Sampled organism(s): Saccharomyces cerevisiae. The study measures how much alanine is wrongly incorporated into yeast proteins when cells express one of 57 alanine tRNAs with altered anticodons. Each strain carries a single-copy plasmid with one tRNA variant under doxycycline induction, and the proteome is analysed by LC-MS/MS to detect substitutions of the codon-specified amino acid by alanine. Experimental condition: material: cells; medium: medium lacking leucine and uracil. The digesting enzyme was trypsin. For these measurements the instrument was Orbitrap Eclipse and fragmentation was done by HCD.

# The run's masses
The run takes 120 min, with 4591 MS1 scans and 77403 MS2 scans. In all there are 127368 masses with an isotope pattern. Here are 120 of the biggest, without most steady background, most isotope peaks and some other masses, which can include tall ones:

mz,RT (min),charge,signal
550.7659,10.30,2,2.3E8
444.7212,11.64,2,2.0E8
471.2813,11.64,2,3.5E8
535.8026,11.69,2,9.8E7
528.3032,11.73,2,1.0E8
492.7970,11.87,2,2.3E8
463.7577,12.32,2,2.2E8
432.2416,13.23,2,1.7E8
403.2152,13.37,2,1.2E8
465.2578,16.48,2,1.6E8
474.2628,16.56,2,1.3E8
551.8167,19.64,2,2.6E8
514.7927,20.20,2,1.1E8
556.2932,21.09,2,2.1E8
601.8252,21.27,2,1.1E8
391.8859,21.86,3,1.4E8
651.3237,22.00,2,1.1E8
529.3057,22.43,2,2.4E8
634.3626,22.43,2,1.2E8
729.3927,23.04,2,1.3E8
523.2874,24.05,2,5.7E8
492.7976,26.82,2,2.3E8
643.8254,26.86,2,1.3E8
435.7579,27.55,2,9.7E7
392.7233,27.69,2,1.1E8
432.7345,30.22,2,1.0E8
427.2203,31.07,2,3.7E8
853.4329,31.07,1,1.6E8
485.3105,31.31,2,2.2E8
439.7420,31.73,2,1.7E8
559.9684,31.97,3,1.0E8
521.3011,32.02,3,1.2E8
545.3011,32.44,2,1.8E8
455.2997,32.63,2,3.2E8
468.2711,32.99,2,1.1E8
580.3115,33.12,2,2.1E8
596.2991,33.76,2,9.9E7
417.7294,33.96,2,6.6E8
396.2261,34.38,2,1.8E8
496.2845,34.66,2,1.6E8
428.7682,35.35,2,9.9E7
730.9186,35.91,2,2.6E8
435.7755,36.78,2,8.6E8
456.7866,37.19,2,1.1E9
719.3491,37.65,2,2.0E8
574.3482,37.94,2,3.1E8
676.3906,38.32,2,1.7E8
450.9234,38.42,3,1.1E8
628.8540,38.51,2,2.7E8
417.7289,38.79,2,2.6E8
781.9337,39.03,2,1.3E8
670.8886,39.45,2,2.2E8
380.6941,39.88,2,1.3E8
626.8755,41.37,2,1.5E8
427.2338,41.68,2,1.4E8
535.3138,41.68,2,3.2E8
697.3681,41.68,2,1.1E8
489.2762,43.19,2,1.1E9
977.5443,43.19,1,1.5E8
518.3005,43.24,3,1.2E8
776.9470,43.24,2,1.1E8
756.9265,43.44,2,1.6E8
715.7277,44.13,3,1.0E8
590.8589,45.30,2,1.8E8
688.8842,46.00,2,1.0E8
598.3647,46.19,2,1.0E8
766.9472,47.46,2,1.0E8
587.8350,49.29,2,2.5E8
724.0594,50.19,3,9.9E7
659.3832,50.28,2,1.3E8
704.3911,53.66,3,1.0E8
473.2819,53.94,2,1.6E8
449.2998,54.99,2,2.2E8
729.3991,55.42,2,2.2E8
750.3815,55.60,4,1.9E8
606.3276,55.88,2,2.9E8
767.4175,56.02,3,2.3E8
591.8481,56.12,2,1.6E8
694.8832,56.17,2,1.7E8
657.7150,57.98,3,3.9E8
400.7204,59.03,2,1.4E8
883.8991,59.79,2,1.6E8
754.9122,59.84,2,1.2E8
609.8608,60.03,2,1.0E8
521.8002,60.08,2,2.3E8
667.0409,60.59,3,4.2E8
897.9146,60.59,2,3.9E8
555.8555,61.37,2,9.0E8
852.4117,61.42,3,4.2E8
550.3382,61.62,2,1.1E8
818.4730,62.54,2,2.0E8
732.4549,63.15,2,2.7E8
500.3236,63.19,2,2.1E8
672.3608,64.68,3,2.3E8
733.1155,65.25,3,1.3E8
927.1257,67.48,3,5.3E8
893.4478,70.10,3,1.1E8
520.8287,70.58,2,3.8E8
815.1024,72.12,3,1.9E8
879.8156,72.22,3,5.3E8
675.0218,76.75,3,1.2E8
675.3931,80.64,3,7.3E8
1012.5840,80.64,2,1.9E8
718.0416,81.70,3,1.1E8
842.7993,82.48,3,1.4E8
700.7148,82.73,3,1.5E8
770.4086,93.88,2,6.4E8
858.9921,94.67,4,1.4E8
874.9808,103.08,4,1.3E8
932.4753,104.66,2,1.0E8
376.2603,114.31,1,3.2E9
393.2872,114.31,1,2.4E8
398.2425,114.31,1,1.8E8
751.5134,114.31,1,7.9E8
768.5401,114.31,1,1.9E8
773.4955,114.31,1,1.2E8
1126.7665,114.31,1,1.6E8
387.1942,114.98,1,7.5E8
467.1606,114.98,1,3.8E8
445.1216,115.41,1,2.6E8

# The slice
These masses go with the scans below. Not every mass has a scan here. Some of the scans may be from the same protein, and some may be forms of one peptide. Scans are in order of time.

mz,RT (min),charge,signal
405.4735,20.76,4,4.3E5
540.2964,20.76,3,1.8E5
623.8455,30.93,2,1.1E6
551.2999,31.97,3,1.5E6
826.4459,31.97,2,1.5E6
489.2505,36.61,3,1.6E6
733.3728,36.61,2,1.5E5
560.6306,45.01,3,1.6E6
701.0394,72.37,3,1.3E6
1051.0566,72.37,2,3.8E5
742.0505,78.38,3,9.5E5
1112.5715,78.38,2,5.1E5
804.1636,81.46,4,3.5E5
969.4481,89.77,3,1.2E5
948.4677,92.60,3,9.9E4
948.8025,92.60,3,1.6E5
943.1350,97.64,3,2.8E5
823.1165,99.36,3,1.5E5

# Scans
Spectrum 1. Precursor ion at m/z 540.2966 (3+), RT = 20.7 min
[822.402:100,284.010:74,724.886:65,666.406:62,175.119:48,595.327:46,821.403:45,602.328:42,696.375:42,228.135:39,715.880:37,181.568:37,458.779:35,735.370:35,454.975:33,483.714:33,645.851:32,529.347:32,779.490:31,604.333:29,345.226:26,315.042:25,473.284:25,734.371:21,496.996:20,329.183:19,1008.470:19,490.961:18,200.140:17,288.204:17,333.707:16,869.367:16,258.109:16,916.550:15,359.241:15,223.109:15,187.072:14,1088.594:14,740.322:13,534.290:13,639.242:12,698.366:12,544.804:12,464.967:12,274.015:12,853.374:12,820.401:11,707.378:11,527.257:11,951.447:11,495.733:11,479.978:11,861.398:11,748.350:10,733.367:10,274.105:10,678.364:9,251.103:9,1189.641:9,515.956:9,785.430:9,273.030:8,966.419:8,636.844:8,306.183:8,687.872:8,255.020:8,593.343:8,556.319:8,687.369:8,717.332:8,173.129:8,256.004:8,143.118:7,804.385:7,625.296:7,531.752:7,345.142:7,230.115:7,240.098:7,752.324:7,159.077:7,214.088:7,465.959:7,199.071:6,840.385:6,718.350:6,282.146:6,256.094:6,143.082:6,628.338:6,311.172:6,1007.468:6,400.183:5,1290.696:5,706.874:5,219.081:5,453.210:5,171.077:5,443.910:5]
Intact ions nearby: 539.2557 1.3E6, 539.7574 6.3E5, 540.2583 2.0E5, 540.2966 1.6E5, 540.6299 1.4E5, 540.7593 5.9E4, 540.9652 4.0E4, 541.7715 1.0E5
Labelled peaks: a1 = 143.118, y1 = 175.119, a2 = 200.140, b2 = 228.135, internal-TGD-H2O = 256.094, internal-TGD = 274.105, y2 = 288.204, b3-H2O = 311.172, b3 = 329.183, y5++ = 333.707, y3 = 359.241, y7++ = 458.779, y4 = 529.347, precursor-H2O+++ = 534.290, y9++ = 544.804, y10++ = 595.327, y11-H2O++ = 636.844, y11++ = 645.851, y5 = 666.406, y12-H2O++ = 687.369, y12-H2O++ M+1 = 687.872, y12++ = 696.375, y13-H2O++ = 715.880, y13++ = 724.886, y6 = 779.490, b8 = 840.385, y7 = 916.550, y9 = 1088.594, y10 = 1189.641, y11 = 1290.696
Candidate peptides:
1. K[Acetyl]GTTTGDHLHK[Acetyl]ALR, 0.90
Protein: Protein TMA108 (TMA108, P40462)

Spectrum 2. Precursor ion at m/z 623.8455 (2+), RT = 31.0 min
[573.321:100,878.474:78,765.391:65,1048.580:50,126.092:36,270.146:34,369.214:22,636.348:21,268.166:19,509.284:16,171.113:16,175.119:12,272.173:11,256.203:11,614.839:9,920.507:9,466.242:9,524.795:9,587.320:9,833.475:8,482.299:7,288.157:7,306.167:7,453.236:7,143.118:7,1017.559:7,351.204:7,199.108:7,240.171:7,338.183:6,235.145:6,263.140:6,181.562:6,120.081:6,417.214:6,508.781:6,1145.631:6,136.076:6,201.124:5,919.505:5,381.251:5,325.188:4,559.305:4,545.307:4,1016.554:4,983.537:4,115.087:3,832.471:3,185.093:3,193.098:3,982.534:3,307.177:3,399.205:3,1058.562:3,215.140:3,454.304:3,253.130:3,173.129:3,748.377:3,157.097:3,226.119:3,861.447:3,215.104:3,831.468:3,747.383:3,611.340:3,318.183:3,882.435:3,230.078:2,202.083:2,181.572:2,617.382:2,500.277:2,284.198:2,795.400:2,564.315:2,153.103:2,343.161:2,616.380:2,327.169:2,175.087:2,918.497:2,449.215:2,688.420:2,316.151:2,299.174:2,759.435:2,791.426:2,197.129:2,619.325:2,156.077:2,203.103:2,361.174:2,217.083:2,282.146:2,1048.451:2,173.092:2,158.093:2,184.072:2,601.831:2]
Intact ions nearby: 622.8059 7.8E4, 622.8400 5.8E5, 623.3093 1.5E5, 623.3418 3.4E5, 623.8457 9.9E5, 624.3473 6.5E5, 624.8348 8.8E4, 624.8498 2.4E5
Labelled peaks: immonium K(ac)-NH3 = 126.092, immonium Y = 136.076, immonium K(ac) = 143.118, y1-NH3 = 158.093, a2 = 171.113, y1 = 175.119, b2 = 199.108, internal-PK[Acetyl]-CO = 240.171, internal-K[Acetyl]I-CO = 256.203, internal-PK[Acetyl] = 268.166, internal-K[Acetyl]I = 284.198, internal-K[Acetyl]Q = 299.174, y2 = 338.183, b3-H2O = 351.204, b3 = 369.214, internal-PK[Acetyl]I = 381.251, y3-NH3 = 449.215, a4 = 454.304, y3 = 466.242, b4 = 482.299, y7++ = 524.795, y8-H2O++ = 564.315, y8++ = 573.321, b5 = 611.340, precursor-H2O++ = 614.839, y4-NH3 = 619.325, y4 = 636.348, y5-H2O = 747.383, y5 = 765.391, y6-NH3 = 861.447, y6 = 878.474, y7 = 1048.580, y8 = 1145.631
Candidate peptides:
1. TPK[Acetyl]IEK[Acetyl]QYR, 0.90
Protein: Ferrochelatase, mitochondrial (HEM15, P16622)

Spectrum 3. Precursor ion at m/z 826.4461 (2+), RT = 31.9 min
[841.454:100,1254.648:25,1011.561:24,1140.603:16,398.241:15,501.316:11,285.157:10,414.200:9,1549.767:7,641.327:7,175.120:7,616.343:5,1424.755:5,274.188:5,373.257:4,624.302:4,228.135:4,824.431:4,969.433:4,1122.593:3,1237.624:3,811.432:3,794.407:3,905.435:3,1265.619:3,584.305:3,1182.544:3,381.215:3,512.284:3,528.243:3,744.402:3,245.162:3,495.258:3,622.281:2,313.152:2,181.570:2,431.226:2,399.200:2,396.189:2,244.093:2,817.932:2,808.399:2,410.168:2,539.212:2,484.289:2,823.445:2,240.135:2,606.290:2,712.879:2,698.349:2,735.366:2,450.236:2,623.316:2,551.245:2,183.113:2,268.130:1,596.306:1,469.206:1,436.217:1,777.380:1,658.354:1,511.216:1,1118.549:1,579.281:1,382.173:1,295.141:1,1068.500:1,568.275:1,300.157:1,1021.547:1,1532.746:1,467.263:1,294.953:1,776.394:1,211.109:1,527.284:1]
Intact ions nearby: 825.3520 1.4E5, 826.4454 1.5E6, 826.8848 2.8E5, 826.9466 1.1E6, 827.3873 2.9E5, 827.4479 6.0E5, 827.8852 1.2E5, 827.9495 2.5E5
Labelled peaks: y1 = 175.120, b2-NH3 = 211.109, b2 = 228.135, internal-NE = 244.093, y2 = 274.188, internal-NK[Acetyl] = 285.157, internal-EK[Acetyl] = 300.157, y3 = 373.257, b3-NH3 = 381.215, internal-K[Acetyl]NE-H2O = 396.189, b3 = 398.241, internal-NK[Acetyl]N = 399.200, internal-K[Acetyl]NE = 414.200, internal-PQDQ = 469.206, y4-NH3 = 484.289, b4-NH3 = 495.258, y4 = 501.316, b4 = 512.284, internal-NK[Acetyl]NE = 528.243, internal-PQDQV = 568.275, internal-K[Acetyl]NEK[Acetyl] = 584.305, y5 = 616.343, b5-H2O = 623.316, b5-NH3 = 624.302, b5 = 641.327, y11++ = 712.879, y6 = 744.402, b6-NH3 = 794.407, b6 = 811.432, precursor-NH3++ = 817.932, y7-H2O = 823.445, y7-NH3 = 824.431, y7 = 841.454, y8 = 1011.561, y9-H2O = 1122.593, y9 = 1140.603, y10-NH3 = 1237.624, y10 = 1254.648, y11 = 1424.755
Candidate peptides:
1. LNK[Acetyl]NEK[Acetyl]PQDQVVR, 0.90
Protein: Protein TMA108 (TMA108, P40462)

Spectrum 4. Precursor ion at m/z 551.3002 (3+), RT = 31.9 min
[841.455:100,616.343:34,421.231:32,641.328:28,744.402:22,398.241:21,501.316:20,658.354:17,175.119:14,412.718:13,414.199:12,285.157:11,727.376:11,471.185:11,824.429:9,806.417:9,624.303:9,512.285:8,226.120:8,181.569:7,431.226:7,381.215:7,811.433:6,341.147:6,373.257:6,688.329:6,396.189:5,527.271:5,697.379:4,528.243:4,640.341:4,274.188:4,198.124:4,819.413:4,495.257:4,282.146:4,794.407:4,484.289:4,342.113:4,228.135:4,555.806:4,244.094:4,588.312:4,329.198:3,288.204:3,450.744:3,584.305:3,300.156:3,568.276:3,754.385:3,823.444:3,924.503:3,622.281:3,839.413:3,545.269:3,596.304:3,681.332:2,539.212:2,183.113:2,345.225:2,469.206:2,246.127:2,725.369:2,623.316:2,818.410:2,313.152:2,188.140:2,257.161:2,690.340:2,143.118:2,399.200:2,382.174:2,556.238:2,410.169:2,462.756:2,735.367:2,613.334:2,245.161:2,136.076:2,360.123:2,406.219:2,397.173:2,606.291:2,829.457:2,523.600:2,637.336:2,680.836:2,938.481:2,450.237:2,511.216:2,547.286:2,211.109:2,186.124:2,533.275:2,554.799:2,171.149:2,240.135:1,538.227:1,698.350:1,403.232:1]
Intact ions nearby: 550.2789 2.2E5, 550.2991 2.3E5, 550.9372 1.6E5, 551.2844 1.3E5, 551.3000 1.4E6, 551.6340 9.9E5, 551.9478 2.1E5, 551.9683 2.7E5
Same neutral mass as scan 3, at another charge and at about the same time. The peaks in common include that scan's b6, y1, y2, y3, y4, y5, y6 and y7.
Labelled peaks: immonium K(ac) = 143.118, y1 = 175.119, internal-PQ-CO = 198.124, b2-NH3 = 211.109, internal-PQ = 226.120, b2 = 228.135, internal-NE = 244.094, y2-NH3 = 257.161, y2 = 274.188, internal-EK[Acetyl]-H2O = 282.146, internal-NK[Acetyl] = 285.157, internal-EK[Acetyl] = 300.156, internal-PQD = 341.147, y3 = 373.257, b3-NH3 = 381.215, internal-K[Acetyl]NE-H2O = 396.189, b3 = 398.241, internal-NK[Acetyl]N = 399.200, b6++ = 406.219, y7-NH3++ = 412.718, internal-K[Acetyl]NE = 414.199, y7++ = 421.231, internal-PQDQ = 469.206, y4-NH3 = 484.289, b4-NH3 = 495.257, y4 = 501.316, b4 = 512.285, internal-NK[Acetyl]NE = 528.243, internal-PQDQV = 568.276, internal-K[Acetyl]NEK[Acetyl] = 584.305, a5 = 613.334, y5 = 616.343, b5-H2O = 623.316, b5-NH3 = 624.303, b5 = 641.328, y6-NH3 = 727.376, y6 = 744.402, b6-NH3 = 794.407, b6 = 811.433, y7-H2O = 823.444, y7-NH3 = 824.429, y7 = 841.455
Candidate peptides:
1. LNK[Acetyl]NEK[Acetyl]PQDQVVR, 0.90
Protein: Protein TMA108 (TMA108, P40462)

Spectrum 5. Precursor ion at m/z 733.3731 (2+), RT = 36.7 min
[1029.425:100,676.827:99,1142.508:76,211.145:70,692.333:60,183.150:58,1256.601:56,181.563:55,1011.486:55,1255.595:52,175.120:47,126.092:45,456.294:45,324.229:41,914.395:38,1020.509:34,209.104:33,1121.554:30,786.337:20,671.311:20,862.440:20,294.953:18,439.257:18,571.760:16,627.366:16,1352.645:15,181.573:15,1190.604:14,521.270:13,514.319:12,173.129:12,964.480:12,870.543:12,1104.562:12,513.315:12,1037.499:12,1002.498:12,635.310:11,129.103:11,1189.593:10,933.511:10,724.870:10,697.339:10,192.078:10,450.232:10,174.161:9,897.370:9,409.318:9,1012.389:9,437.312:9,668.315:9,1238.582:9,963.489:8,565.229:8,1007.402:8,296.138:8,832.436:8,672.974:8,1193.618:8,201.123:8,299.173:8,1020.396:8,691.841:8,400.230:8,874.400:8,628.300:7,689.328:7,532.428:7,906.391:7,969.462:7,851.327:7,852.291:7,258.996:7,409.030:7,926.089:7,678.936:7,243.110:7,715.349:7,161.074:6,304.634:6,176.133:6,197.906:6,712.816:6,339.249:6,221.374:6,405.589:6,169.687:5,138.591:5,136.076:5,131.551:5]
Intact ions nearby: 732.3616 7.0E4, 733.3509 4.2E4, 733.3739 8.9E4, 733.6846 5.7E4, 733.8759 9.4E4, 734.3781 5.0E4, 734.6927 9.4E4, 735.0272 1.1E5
Labelled peaks: y1 = 175.120, a2 = 183.150, b2 = 211.145, b3 = 324.229, a4 = 409.318, b4 = 437.312, internal-PLID = 439.257, y9++ = 571.760, y10++ = 628.300, y11-NH3++ = 668.315, y5 = 671.311, y11++ = 676.827, y6 = 786.337, y7-NH3 = 897.370, y7 = 914.395, y8-NH3 = 1012.389, y8 = 1029.425, y9 = 1142.508, y10 = 1255.595, y10 M+1 = 1256.601, y11 = 1352.645
Candidate peptides:
1. IPLIDQDEETHR, 0.99
Protein: 5'-AMP-activated protein kinase subunit gamma (SNF4, P12904)

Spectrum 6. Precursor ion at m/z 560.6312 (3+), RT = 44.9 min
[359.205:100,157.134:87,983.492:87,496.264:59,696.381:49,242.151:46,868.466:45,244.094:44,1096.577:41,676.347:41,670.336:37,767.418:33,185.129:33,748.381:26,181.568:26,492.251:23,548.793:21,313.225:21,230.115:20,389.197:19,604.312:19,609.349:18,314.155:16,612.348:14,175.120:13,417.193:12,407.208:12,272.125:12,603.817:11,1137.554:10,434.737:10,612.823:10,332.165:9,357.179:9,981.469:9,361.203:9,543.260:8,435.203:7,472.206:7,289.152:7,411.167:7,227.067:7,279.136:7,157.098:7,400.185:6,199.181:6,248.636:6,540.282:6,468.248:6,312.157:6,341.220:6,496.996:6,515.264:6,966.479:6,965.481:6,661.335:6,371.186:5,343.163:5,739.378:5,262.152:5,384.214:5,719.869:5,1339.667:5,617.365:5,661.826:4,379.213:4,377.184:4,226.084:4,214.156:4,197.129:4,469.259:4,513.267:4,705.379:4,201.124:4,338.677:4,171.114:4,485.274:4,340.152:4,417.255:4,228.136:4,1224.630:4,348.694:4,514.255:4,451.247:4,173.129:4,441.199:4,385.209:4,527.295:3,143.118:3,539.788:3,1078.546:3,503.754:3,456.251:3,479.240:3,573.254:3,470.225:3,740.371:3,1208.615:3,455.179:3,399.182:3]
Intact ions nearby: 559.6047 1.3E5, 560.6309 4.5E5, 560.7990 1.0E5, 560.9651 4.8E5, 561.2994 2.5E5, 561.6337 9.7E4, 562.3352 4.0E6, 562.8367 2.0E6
Labelled peaks: internal-LG-CO = 143.118, internal-GV = 157.098, a2 = 157.134, internal-LG = 171.114, internal-SI-CO = 173.129, y1 = 175.120, b2 = 185.129, internal-SI = 201.124, a3 = 214.156, b3 = 242.151, internal-DQ = 244.094, y4++ = 248.636, y2 = 262.152, internal-GVD = 272.125, a4 = 313.225, b4 = 341.220, internal-VDQ = 343.163, y6++ = 348.694, internal-DQL = 357.179, y3 = 359.205, y7++ = 384.214, internal-LGVD = 385.209, internal-GVDQ = 400.185, y8++ = 434.737, b5 = 456.251, internal-DQLD = 472.206, y4-NH3 = 479.240, y9++ = 492.251, y4 = 496.264, y10-H2O++ = 539.788, y10-NH3++ = 540.282, y10++ = 548.793, y11-H2O++ = 603.817, y11-NH3++ = 604.312, y5 = 609.349, y11++ = 612.823, y12-NH3++ = 661.826, y12++ = 670.336, y6 = 696.381, y13++ = 719.869, y14-H2O++ = 739.378, y14++ = 748.381, y7 = 767.418, y8 = 868.466, y9-H2O = 965.481, y9-H2O M+1 = 966.479, y9 = 983.492, y10 = 1096.577, y11 = 1224.630, y12 = 1339.667
Candidate peptides:
1. ALGVDQLDTASIHPSR, 0.99
Protein: 5'-AMP-activated protein kinase subunit gamma (SNF4, P12904)

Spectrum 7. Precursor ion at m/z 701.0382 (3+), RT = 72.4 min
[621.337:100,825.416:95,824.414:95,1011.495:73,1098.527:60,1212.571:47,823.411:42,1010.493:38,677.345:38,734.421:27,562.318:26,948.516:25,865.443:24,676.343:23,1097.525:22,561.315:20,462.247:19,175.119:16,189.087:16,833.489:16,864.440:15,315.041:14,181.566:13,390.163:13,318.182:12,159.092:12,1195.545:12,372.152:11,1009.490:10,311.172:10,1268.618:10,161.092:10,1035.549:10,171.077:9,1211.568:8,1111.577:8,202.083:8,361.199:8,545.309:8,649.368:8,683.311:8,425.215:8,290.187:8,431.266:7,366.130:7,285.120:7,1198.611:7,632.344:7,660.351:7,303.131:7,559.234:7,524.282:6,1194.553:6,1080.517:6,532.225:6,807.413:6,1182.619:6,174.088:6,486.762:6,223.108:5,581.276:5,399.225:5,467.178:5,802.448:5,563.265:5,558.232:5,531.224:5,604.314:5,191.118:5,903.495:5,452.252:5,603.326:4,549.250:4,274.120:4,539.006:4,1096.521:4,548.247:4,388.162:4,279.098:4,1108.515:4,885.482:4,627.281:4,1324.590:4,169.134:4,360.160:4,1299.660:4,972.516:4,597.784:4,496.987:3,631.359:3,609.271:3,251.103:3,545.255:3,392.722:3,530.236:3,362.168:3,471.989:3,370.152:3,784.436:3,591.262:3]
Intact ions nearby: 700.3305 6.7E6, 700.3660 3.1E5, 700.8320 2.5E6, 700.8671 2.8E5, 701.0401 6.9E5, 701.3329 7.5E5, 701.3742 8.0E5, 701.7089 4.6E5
Labelled peaks: y1 = 175.119, a2 = 290.187, y5++ = 311.172, b2 = 318.182, internal-SYD = 366.130, b6-H2O++ = 392.722, y3 = 425.215, b3 = 431.266, b7++ = 452.252, internal-TSYD = 467.178, b8-H2O++ = 486.762, y4 = 524.282, b4 = 545.309, y5-H2O = 603.326, y5-NH3 = 604.314, y5 = 621.337, b5 = 632.344, y6 = 734.421, b6-H2O = 784.436, b6 = 802.448, y7 = 833.489, b7-H2O = 885.482, b7 = 903.495, y8 = 948.516, b8-H2O = 972.516, y9 = 1111.577, y10 = 1198.611, b10 = 1268.618, y11 = 1299.660
Candidate peptides:
1. K[Acetyl]FLNSK[Acetyl]TSYDVLPVSYR, 0.90
Protein: 5'-AMP-activated protein kinase subunit gamma (SNF4, P12904)

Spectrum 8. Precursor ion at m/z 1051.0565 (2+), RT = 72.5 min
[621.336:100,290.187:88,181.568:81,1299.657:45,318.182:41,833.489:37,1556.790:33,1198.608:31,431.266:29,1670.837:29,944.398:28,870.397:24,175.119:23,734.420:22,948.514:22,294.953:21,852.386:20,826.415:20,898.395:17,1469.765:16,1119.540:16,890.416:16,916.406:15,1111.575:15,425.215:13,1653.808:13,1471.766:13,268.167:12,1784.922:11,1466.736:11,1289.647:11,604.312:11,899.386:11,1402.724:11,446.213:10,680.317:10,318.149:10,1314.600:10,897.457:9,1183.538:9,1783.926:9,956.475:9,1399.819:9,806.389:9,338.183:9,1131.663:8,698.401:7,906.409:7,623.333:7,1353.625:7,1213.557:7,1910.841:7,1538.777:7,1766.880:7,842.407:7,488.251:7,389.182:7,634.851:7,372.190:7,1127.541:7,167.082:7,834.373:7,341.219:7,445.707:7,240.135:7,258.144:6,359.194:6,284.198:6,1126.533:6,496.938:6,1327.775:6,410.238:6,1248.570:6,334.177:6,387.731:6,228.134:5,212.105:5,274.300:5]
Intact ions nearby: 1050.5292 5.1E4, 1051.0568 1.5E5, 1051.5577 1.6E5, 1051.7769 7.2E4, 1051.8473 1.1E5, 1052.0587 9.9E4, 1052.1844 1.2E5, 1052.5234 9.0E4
Same neutral mass as scan 7, at another charge and at about the same time. Recurring here: that scan's y3, y5, y6, y7, y8, y9, y10 and y11.
Labelled peaks: y1 = 175.119, internal-LN = 228.134, internal-SK[Acetyl]-H2O = 240.135, internal-SK[Acetyl] = 258.144, a2 = 290.187, b2 = 318.182, y2 = 338.183, internal-SK[Acetyl]T = 359.194, internal-NSK[Acetyl] = 372.190, y3 = 425.215, b3 = 431.266, y5-NH3 = 604.312, y5 = 621.336, y6 = 734.420, y7 = 833.489, y8 = 948.514, y9 = 1111.575, y10 = 1198.608, y11 = 1299.657, y12 = 1469.765, y13-H2O = 1538.777, y13 = 1556.790, y14-NH3 = 1653.808, y14 = 1670.837, y15 = 1783.926, y15 M+1 = 1784.922
Candidate peptides:
1. K[Acetyl]FLNSK[Acetyl]TSYDVLPVSYR, 0.90
Protein: 5'-AMP-activated protein kinase subunit gamma (SNF4, P12904)

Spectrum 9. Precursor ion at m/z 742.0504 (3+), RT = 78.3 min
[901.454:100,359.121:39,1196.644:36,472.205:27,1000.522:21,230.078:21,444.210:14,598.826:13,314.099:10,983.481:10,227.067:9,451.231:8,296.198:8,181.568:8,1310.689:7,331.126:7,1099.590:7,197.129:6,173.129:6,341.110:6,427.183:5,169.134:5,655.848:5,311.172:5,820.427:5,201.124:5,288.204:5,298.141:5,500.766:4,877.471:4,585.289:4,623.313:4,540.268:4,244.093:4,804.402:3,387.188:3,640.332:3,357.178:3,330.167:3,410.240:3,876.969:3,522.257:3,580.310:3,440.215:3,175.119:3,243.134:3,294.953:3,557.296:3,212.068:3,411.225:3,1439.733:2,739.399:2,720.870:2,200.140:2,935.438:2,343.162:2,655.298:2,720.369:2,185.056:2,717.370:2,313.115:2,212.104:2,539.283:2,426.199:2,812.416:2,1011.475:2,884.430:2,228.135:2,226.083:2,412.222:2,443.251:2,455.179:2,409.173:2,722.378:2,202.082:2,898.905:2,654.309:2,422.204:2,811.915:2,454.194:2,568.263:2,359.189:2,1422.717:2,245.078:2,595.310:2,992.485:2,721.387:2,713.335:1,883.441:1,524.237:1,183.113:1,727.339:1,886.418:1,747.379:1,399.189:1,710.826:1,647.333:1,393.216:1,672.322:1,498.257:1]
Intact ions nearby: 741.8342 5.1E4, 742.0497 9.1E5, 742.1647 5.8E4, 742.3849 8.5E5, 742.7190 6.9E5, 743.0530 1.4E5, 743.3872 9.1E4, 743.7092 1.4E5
Labelled peaks: internal-PV-CO = 169.134, internal-LS-CO = 173.129, y1 = 175.119, internal-LS-H2O = 183.113, internal-PV = 197.129, internal-NL-CO = 200.140, internal-LS = 201.124, internal-DN-CO = 202.082, internal-NP = 212.104, internal-EN-H2O = 226.083, b2-H2O = 227.067, internal-NL = 228.135, internal-DN = 230.078, internal-LE = 243.134, internal-EN = 244.093, b2 = 245.078, y2 = 288.204, internal-PVV = 296.198, internal-NPV = 311.172, internal-SLE = 330.167, a3 = 331.126, b3-H2O = 341.110, internal-DNL = 343.162, internal-LEN = 357.178, b3 = 359.121, y5++ = 359.189, internal-NPVV = 410.240, internal-ENPV = 440.215, internal-LSLE = 443.251, a4 = 444.210, y7++ = 451.231, b4-H2O = 454.194, b4-NH3 = 455.179, b4 = 472.205, y8++ = 500.766, a5 = 557.296, b5-NH3 = 568.263, y4 = 580.310, b5 = 585.289, y10++ = 598.826, y11-NH3++ = 647.333, b6-H2O = 654.309, b6-NH3 = 655.298, y11++ = 655.848, b6 = 672.322, y5 = 717.370, y12++ = 720.369, y12++ M+1 = 720.870, internal-PSHYEL = 727.339, y6 = 804.402, y14-NH3++ = 811.915, y14-NH3++ M+1 = 812.416, y14++ = 820.427, y15++ = 876.969, y15++ M+1 = 877.471, y7-H2O = 883.441, y7-NH3 = 884.430, y7 = 901.454, y8 = 1000.522, y9 = 1099.590, y10 = 1196.644, y11 = 1310.689, y12-NH3 = 1422.717, y12 = 1439.733
Candidate peptides:
1. [Acetyl]-SDNLLSLENPVVPSHYELR, 0.99
Protein: Protein TMA108 (TMA108, P40462)

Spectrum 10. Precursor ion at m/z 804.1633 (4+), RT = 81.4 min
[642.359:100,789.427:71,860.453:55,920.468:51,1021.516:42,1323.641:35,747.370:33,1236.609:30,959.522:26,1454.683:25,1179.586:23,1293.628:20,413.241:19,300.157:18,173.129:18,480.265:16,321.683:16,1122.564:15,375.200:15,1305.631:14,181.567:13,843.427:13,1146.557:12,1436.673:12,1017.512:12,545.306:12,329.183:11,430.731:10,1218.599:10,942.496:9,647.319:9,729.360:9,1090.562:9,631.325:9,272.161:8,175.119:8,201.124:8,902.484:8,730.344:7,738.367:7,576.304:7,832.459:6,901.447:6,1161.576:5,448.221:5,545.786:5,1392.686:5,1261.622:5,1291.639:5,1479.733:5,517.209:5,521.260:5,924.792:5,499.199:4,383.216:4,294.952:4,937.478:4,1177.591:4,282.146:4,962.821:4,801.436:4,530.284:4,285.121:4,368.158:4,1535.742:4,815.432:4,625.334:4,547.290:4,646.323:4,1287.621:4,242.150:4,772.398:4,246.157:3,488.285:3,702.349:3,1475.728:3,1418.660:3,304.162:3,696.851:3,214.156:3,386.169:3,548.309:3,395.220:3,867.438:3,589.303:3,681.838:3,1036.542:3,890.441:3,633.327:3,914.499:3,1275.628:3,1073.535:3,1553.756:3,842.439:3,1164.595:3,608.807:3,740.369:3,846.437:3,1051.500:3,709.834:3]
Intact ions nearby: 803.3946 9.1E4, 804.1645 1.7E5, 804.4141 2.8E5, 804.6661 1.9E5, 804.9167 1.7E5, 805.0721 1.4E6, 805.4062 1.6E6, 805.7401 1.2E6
Labelled peaks: a2 = 173.129, y1 = 175.119, b2 = 201.124, y2 = 246.157, b3 = 329.183, y3 = 383.216, y4 = 530.284, y5 = 631.325, b12++ = 633.327, y10++ = 647.319, y11++ = 696.851, y12++ = 740.369, y6 = 801.436, y22+++ = 867.438, y7 = 902.484, y24+++ = 924.792, y8 = 1017.512, b20-NH3++ = 1090.562, y9 = 1146.557, y10-H2O = 1275.628, y22-H2O++ = 1291.639, y10 = 1293.628, y11 = 1392.686, y12 = 1479.733
Candidate peptides:
1. SLQLATGESHLQK[Acetyl]GLESVFEDTK[Acetyl]TFHAR, 0.85
Protein: Protein TMA108 (TMA108, P40462)

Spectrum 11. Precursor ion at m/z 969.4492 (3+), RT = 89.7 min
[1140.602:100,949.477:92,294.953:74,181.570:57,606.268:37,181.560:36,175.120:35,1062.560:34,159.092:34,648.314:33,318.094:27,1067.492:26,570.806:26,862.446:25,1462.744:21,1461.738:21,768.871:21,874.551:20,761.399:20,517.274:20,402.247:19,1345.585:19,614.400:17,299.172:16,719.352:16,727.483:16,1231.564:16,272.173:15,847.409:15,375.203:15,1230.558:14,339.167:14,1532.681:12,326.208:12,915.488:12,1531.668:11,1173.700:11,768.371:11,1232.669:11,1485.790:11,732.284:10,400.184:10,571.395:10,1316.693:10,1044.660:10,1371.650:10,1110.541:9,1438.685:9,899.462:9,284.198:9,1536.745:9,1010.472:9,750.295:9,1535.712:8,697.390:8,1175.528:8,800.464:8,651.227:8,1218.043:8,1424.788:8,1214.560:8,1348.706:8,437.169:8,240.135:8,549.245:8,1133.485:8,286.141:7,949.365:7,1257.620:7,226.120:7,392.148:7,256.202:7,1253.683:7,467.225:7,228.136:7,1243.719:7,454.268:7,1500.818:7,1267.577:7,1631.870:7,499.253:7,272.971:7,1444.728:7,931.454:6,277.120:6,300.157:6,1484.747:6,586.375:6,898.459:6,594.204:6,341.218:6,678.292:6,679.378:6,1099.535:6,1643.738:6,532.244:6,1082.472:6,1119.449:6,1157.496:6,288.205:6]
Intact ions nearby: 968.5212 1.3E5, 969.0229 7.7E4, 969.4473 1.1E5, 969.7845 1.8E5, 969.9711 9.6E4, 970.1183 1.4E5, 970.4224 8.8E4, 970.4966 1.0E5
Labelled peaks: y1 = 175.120, internal-EGV = 286.141, y2 = 288.205, b3 = 318.094, internal-DFE = 392.148, internal-K[Acetyl]ND = 400.184, y3 = 402.247, y4 = 517.274, b5 = 594.204, y5 = 648.314, b6 = 651.227, b7-H2O = 732.284, b7 = 750.295, y6 = 761.399, y7 = 862.446, y8 = 949.477, y9 = 1062.560, y10 = 1232.669, y12 = 1461.738, y12 M+1 = 1462.744
Candidate peptides:
1. SDDFEGVYTC[Carbamidomethyl]TK[Acetyl]NDK[Acetyl]LSTIMDNIR, 0.90
Protein: 5'-AMP-activated protein kinase subunit gamma (SNF4, P12904)

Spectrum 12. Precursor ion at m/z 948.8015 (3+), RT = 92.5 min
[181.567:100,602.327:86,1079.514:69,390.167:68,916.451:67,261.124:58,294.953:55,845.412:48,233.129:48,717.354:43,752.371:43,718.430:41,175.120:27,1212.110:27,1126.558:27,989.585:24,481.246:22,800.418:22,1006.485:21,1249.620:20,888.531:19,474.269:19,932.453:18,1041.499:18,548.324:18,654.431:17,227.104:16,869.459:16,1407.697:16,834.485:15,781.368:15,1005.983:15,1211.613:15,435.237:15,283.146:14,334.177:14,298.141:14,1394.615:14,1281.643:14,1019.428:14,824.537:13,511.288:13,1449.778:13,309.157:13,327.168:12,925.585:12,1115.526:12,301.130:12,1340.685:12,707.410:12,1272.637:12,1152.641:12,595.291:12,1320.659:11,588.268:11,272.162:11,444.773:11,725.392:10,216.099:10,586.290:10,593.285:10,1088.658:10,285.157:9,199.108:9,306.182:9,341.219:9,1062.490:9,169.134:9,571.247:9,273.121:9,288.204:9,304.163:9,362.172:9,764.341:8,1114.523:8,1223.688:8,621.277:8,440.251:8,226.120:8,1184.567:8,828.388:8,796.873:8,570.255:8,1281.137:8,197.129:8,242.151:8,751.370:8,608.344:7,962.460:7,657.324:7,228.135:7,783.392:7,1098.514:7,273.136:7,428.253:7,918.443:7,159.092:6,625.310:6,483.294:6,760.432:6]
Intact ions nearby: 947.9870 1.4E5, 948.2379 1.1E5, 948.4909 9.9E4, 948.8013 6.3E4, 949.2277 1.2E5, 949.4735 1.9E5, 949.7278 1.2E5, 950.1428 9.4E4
Labelled peaks: y1 = 175.120, b2 = 216.099, b3 = 273.121, y2 = 288.204, y3 = 435.237, y7++ = 444.773, y4 = 548.324, b6-H2O = 570.255, b6-NH3 = 571.247, b6 = 588.268, y6-CH4SO = 654.431, y6 = 718.430, y12++ = 725.392, y7-CH4SO = 824.537, y7 = 888.531, y8-CH4SO = 925.585, y8 = 989.585, b10 = 1019.428, y9 = 1152.641, y10 = 1223.688, b13 = 1394.615, y12 = 1449.778
Candidate peptides:
1. NTGIDSQTSDIFDPEAYTK[Acetyl]GIIM[Oxidation]LR as its M+1 isotope, 0.99
Protein: Protein TMA108 (TMA108, P40462)

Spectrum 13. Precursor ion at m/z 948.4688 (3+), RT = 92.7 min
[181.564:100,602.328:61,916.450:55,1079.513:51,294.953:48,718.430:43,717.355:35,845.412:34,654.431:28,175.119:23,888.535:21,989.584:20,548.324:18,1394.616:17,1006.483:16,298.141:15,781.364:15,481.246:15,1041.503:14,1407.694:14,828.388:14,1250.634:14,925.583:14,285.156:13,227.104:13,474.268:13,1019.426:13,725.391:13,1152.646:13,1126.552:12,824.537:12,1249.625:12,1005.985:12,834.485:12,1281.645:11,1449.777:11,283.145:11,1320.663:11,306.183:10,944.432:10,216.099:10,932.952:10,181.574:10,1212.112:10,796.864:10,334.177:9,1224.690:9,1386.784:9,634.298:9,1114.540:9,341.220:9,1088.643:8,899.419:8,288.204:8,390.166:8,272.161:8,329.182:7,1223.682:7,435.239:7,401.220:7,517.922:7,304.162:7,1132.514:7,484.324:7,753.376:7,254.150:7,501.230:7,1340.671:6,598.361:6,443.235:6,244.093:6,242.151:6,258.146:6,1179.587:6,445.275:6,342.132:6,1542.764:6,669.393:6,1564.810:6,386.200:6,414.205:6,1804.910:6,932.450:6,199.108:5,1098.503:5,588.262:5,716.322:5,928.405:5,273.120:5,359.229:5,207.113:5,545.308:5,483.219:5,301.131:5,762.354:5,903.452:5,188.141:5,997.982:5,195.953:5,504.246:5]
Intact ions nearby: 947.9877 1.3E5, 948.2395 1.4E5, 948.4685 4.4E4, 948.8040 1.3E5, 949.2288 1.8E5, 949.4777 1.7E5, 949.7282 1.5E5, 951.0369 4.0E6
Labelled peaks: y1 = 175.119, b2 = 216.099, internal-TGI-H2O = 254.150, internal-TGI = 272.161, b3 = 273.120, y2 = 288.204, internal-PEA = 298.141, internal-TK[Acetyl]G = 329.182, internal-K[Acetyl]GI = 341.220, internal-DPE = 342.132, b4 = 386.200, y3 = 435.239, b5-H2O = 483.219, y4-CH4SO = 484.324, b5 = 501.230, y4 = 548.324, b6 = 588.262, y6-CH4SO = 654.431, b7 = 716.322, y6 = 718.430, y12++ = 725.391, y7-CH4SO = 824.537, y7 = 888.535, y8-CH4SO = 925.583, y8 = 989.584, b10 = 1019.426, y9-CH4SO = 1088.643, b11 = 1132.514, y9 = 1152.646, y10 = 1223.682, y10 M+1 = 1224.690, b13 = 1394.616, y12 = 1449.777, y13 = 1564.810
Candidate peptides:
1. NTGIDSQTSDIFDPEAYTK[Acetyl]GIIM[Oxidation]LR, 0.99
Protein: Protein TMA108 (TMA108, P40462)

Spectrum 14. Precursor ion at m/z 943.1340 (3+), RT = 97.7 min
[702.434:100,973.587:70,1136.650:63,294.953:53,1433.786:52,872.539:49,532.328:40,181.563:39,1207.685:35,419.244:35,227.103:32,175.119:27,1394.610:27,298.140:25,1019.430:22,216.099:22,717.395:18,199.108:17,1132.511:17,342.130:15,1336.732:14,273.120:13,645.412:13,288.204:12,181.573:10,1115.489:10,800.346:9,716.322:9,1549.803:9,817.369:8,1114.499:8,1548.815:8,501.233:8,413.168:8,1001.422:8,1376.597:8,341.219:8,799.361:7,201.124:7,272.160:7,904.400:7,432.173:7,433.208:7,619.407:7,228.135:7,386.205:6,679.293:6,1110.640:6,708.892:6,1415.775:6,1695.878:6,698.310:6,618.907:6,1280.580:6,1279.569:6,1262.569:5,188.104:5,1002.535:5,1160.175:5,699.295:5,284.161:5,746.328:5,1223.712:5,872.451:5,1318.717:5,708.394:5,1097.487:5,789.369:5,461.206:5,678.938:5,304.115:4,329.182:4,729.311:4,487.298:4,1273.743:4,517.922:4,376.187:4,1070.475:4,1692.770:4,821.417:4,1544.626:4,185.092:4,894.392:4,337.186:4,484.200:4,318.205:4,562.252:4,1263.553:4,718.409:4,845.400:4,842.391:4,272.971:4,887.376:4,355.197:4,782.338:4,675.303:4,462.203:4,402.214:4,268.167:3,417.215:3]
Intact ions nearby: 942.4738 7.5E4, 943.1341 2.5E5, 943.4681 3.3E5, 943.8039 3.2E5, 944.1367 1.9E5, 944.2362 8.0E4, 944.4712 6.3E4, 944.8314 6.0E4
Compared with scan 13, this peptide measures about 16.00 Da lighter. Shared peaks include scan 13's b4, b5, b7, b10, b11, b13, y1 and y2. Moved by the same mass: scan 13's y3 to 419.244, y4 to 532.328, y6 to 702.434, y7 to 872.539, y8 to 973.587.
Labelled peaks: y1 = 175.119, a2 = 188.104, internal-PE-CO = 199.108, b2 = 216.099, internal-PE = 227.103, internal-K[Acetyl]G = 228.135, internal-TK[Acetyl] = 272.160, b3 = 273.120, y2 = 288.204, internal-PEA = 298.140, internal-TSD = 304.115, internal-TK[Acetyl]G = 329.182, internal-K[Acetyl]GI = 341.219, internal-DPE = 342.130, internal-DIF = 376.187, b4 = 386.205, y3-NH3 = 402.214, internal-DPEA = 413.168, y3 = 419.244, internal-DSQT = 432.173, internal-PEAY = 461.206, b5-NH3 = 484.200, y8++ = 487.298, b5 = 501.233, y4 = 532.328, internal-PEAYT = 562.252, y5 = 645.412, b7-H2O = 698.310, b7-NH3 = 699.295, y6 = 702.434, y12-H2O++ = 708.394, y12-H2O++ M+1 = 708.892, b7 = 716.322, y12++ = 717.395, a8 = 789.369, b8-H2O = 799.361, b8-NH3 = 800.346, b8 = 817.369, y7 = 872.539, b9-NH3 = 887.376, b9 = 904.400, y8 = 973.587, b10-H2O = 1001.422, b10 = 1019.430, b11-H2O = 1114.499, b11-NH3 = 1115.489, b11 = 1132.511, y9 = 1136.650, y10 = 1207.685, y11-H2O = 1318.717, y11 = 1336.732, b13-H2O = 1376.597, b13 = 1394.610, y12-H2O = 1415.775, y12 = 1433.786, y13 = 1548.815, y14 = 1695.878
Candidate peptides:
1. NTGIDSQTSDIFDPEAYTK[Acetyl]GIIMLR, 0.99
Protein: Protein TMA108 (TMA108, P40462)

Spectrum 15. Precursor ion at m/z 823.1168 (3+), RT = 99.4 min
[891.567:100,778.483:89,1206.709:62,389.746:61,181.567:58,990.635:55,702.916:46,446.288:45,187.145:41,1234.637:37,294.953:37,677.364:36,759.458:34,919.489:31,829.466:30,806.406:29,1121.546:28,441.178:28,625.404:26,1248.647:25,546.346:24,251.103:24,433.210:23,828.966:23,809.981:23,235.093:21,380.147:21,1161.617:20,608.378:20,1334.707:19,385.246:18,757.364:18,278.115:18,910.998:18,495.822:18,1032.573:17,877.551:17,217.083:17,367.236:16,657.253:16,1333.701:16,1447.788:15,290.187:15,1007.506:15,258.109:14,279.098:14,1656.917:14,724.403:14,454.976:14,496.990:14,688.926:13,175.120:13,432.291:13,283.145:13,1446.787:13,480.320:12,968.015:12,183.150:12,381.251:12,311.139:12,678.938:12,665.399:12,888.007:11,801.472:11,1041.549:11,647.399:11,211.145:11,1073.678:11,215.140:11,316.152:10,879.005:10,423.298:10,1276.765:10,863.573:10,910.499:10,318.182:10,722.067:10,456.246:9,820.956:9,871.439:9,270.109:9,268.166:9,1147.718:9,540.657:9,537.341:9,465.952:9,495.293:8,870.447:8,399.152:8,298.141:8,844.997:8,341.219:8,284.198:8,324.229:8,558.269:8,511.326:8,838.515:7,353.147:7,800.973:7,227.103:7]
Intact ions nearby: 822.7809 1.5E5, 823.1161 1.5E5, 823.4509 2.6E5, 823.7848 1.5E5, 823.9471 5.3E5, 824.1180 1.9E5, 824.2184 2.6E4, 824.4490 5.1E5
Labelled peaks: y1 = 175.120, a2 = 187.145, b2 = 215.140, b3-H2O = 367.236, b3 = 385.246, y4 = 558.269, y6 = 757.364, y14++ = 828.966, y14++ M+1 = 829.466, y7 = 870.447, y15++ = 910.499, y15++ M+1 = 910.998, y16++ = 968.015, y8 = 1007.506, y17++ = 1041.549, y9 = 1121.546, y10 = 1234.637, y11 = 1333.701, y11 M+1 = 1334.707, y12 = 1446.787, y12 M+1 = 1447.788, y14 = 1656.917
Candidate peptides:
1. TLK[Acetyl]FDYPILVINHLAQGYYR as its M+1 isotope, 0.99
Protein: Protein TMA108 (TMA108, P40462)

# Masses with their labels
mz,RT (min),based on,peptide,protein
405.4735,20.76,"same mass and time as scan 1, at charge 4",K[Acetyl]GTTTGDHLHK[Acetyl]ALR,TMA108
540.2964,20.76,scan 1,K[Acetyl]GTTTGDHLHK[Acetyl]ALR,TMA108
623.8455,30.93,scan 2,TPK[Acetyl]IEK[Acetyl]QYR,HEM15
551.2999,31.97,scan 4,LNK[Acetyl]NEK[Acetyl]PQDQVVR,TMA108
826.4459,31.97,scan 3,LNK[Acetyl]NEK[Acetyl]PQDQVVR,TMA108
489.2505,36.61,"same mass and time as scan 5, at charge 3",IPLIDQDEETHR,SNF4
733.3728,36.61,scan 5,IPLIDQDEETHR,SNF4
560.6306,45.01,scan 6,ALGVDQLDTASIHPSR,SNF4
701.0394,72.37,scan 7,K[Acetyl]FLNSK[Acetyl]TSYDVLPVSYR,SNF4
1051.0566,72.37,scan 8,K[Acetyl]FLNSK[Acetyl]TSYDVLPVSYR,SNF4
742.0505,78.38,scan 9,[Acetyl]-SDNLLSLENPVVPSHYELR,TMA108
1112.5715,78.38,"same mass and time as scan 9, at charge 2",[Acetyl]-SDNLLSLENPVVPSHYELR,TMA108
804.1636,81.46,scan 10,SLQLATGESHLQK[Acetyl]GLESVFEDTK[Acetyl]TFHAR,TMA108
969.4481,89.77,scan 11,SDDFEGVYTC[Carbamidomethyl]TK[Acetyl]NDK[Acetyl]LSTIMDNIR,SNF4
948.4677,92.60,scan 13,NTGIDSQTSDIFDPEAYTK[Acetyl]GIIM[Oxidation]LR,TMA108
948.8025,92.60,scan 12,NTGIDSQTSDIFDPEAYTK[Acetyl]GIIM[Oxidation]LR as its M+1 isotope,TMA108
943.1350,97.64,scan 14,NTGIDSQTSDIFDPEAYTK[Acetyl]GIIMLR,TMA108
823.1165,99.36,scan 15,TLK[Acetyl]FDYPILVINHLAQGYYR as its M+1 isotope,TMA108

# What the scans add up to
- Scans 1, 3, 4, 9, 10, 12, 13, 14 and 15: 6 peptides of Protein TMA108 (TMA108, P40462). These scans cover residues 2-20, 407-459, 556-575, 839-851 and 872-885 of its 946 residues.
- Scans 5, 6, 7, 8 and 11: 4 peptides of 5'-AMP-activated protein kinase subunit gamma (SNF4, P12904). These scans cover residues 24-40, 115-130, 147-158 and 265-288 of its 322 residues.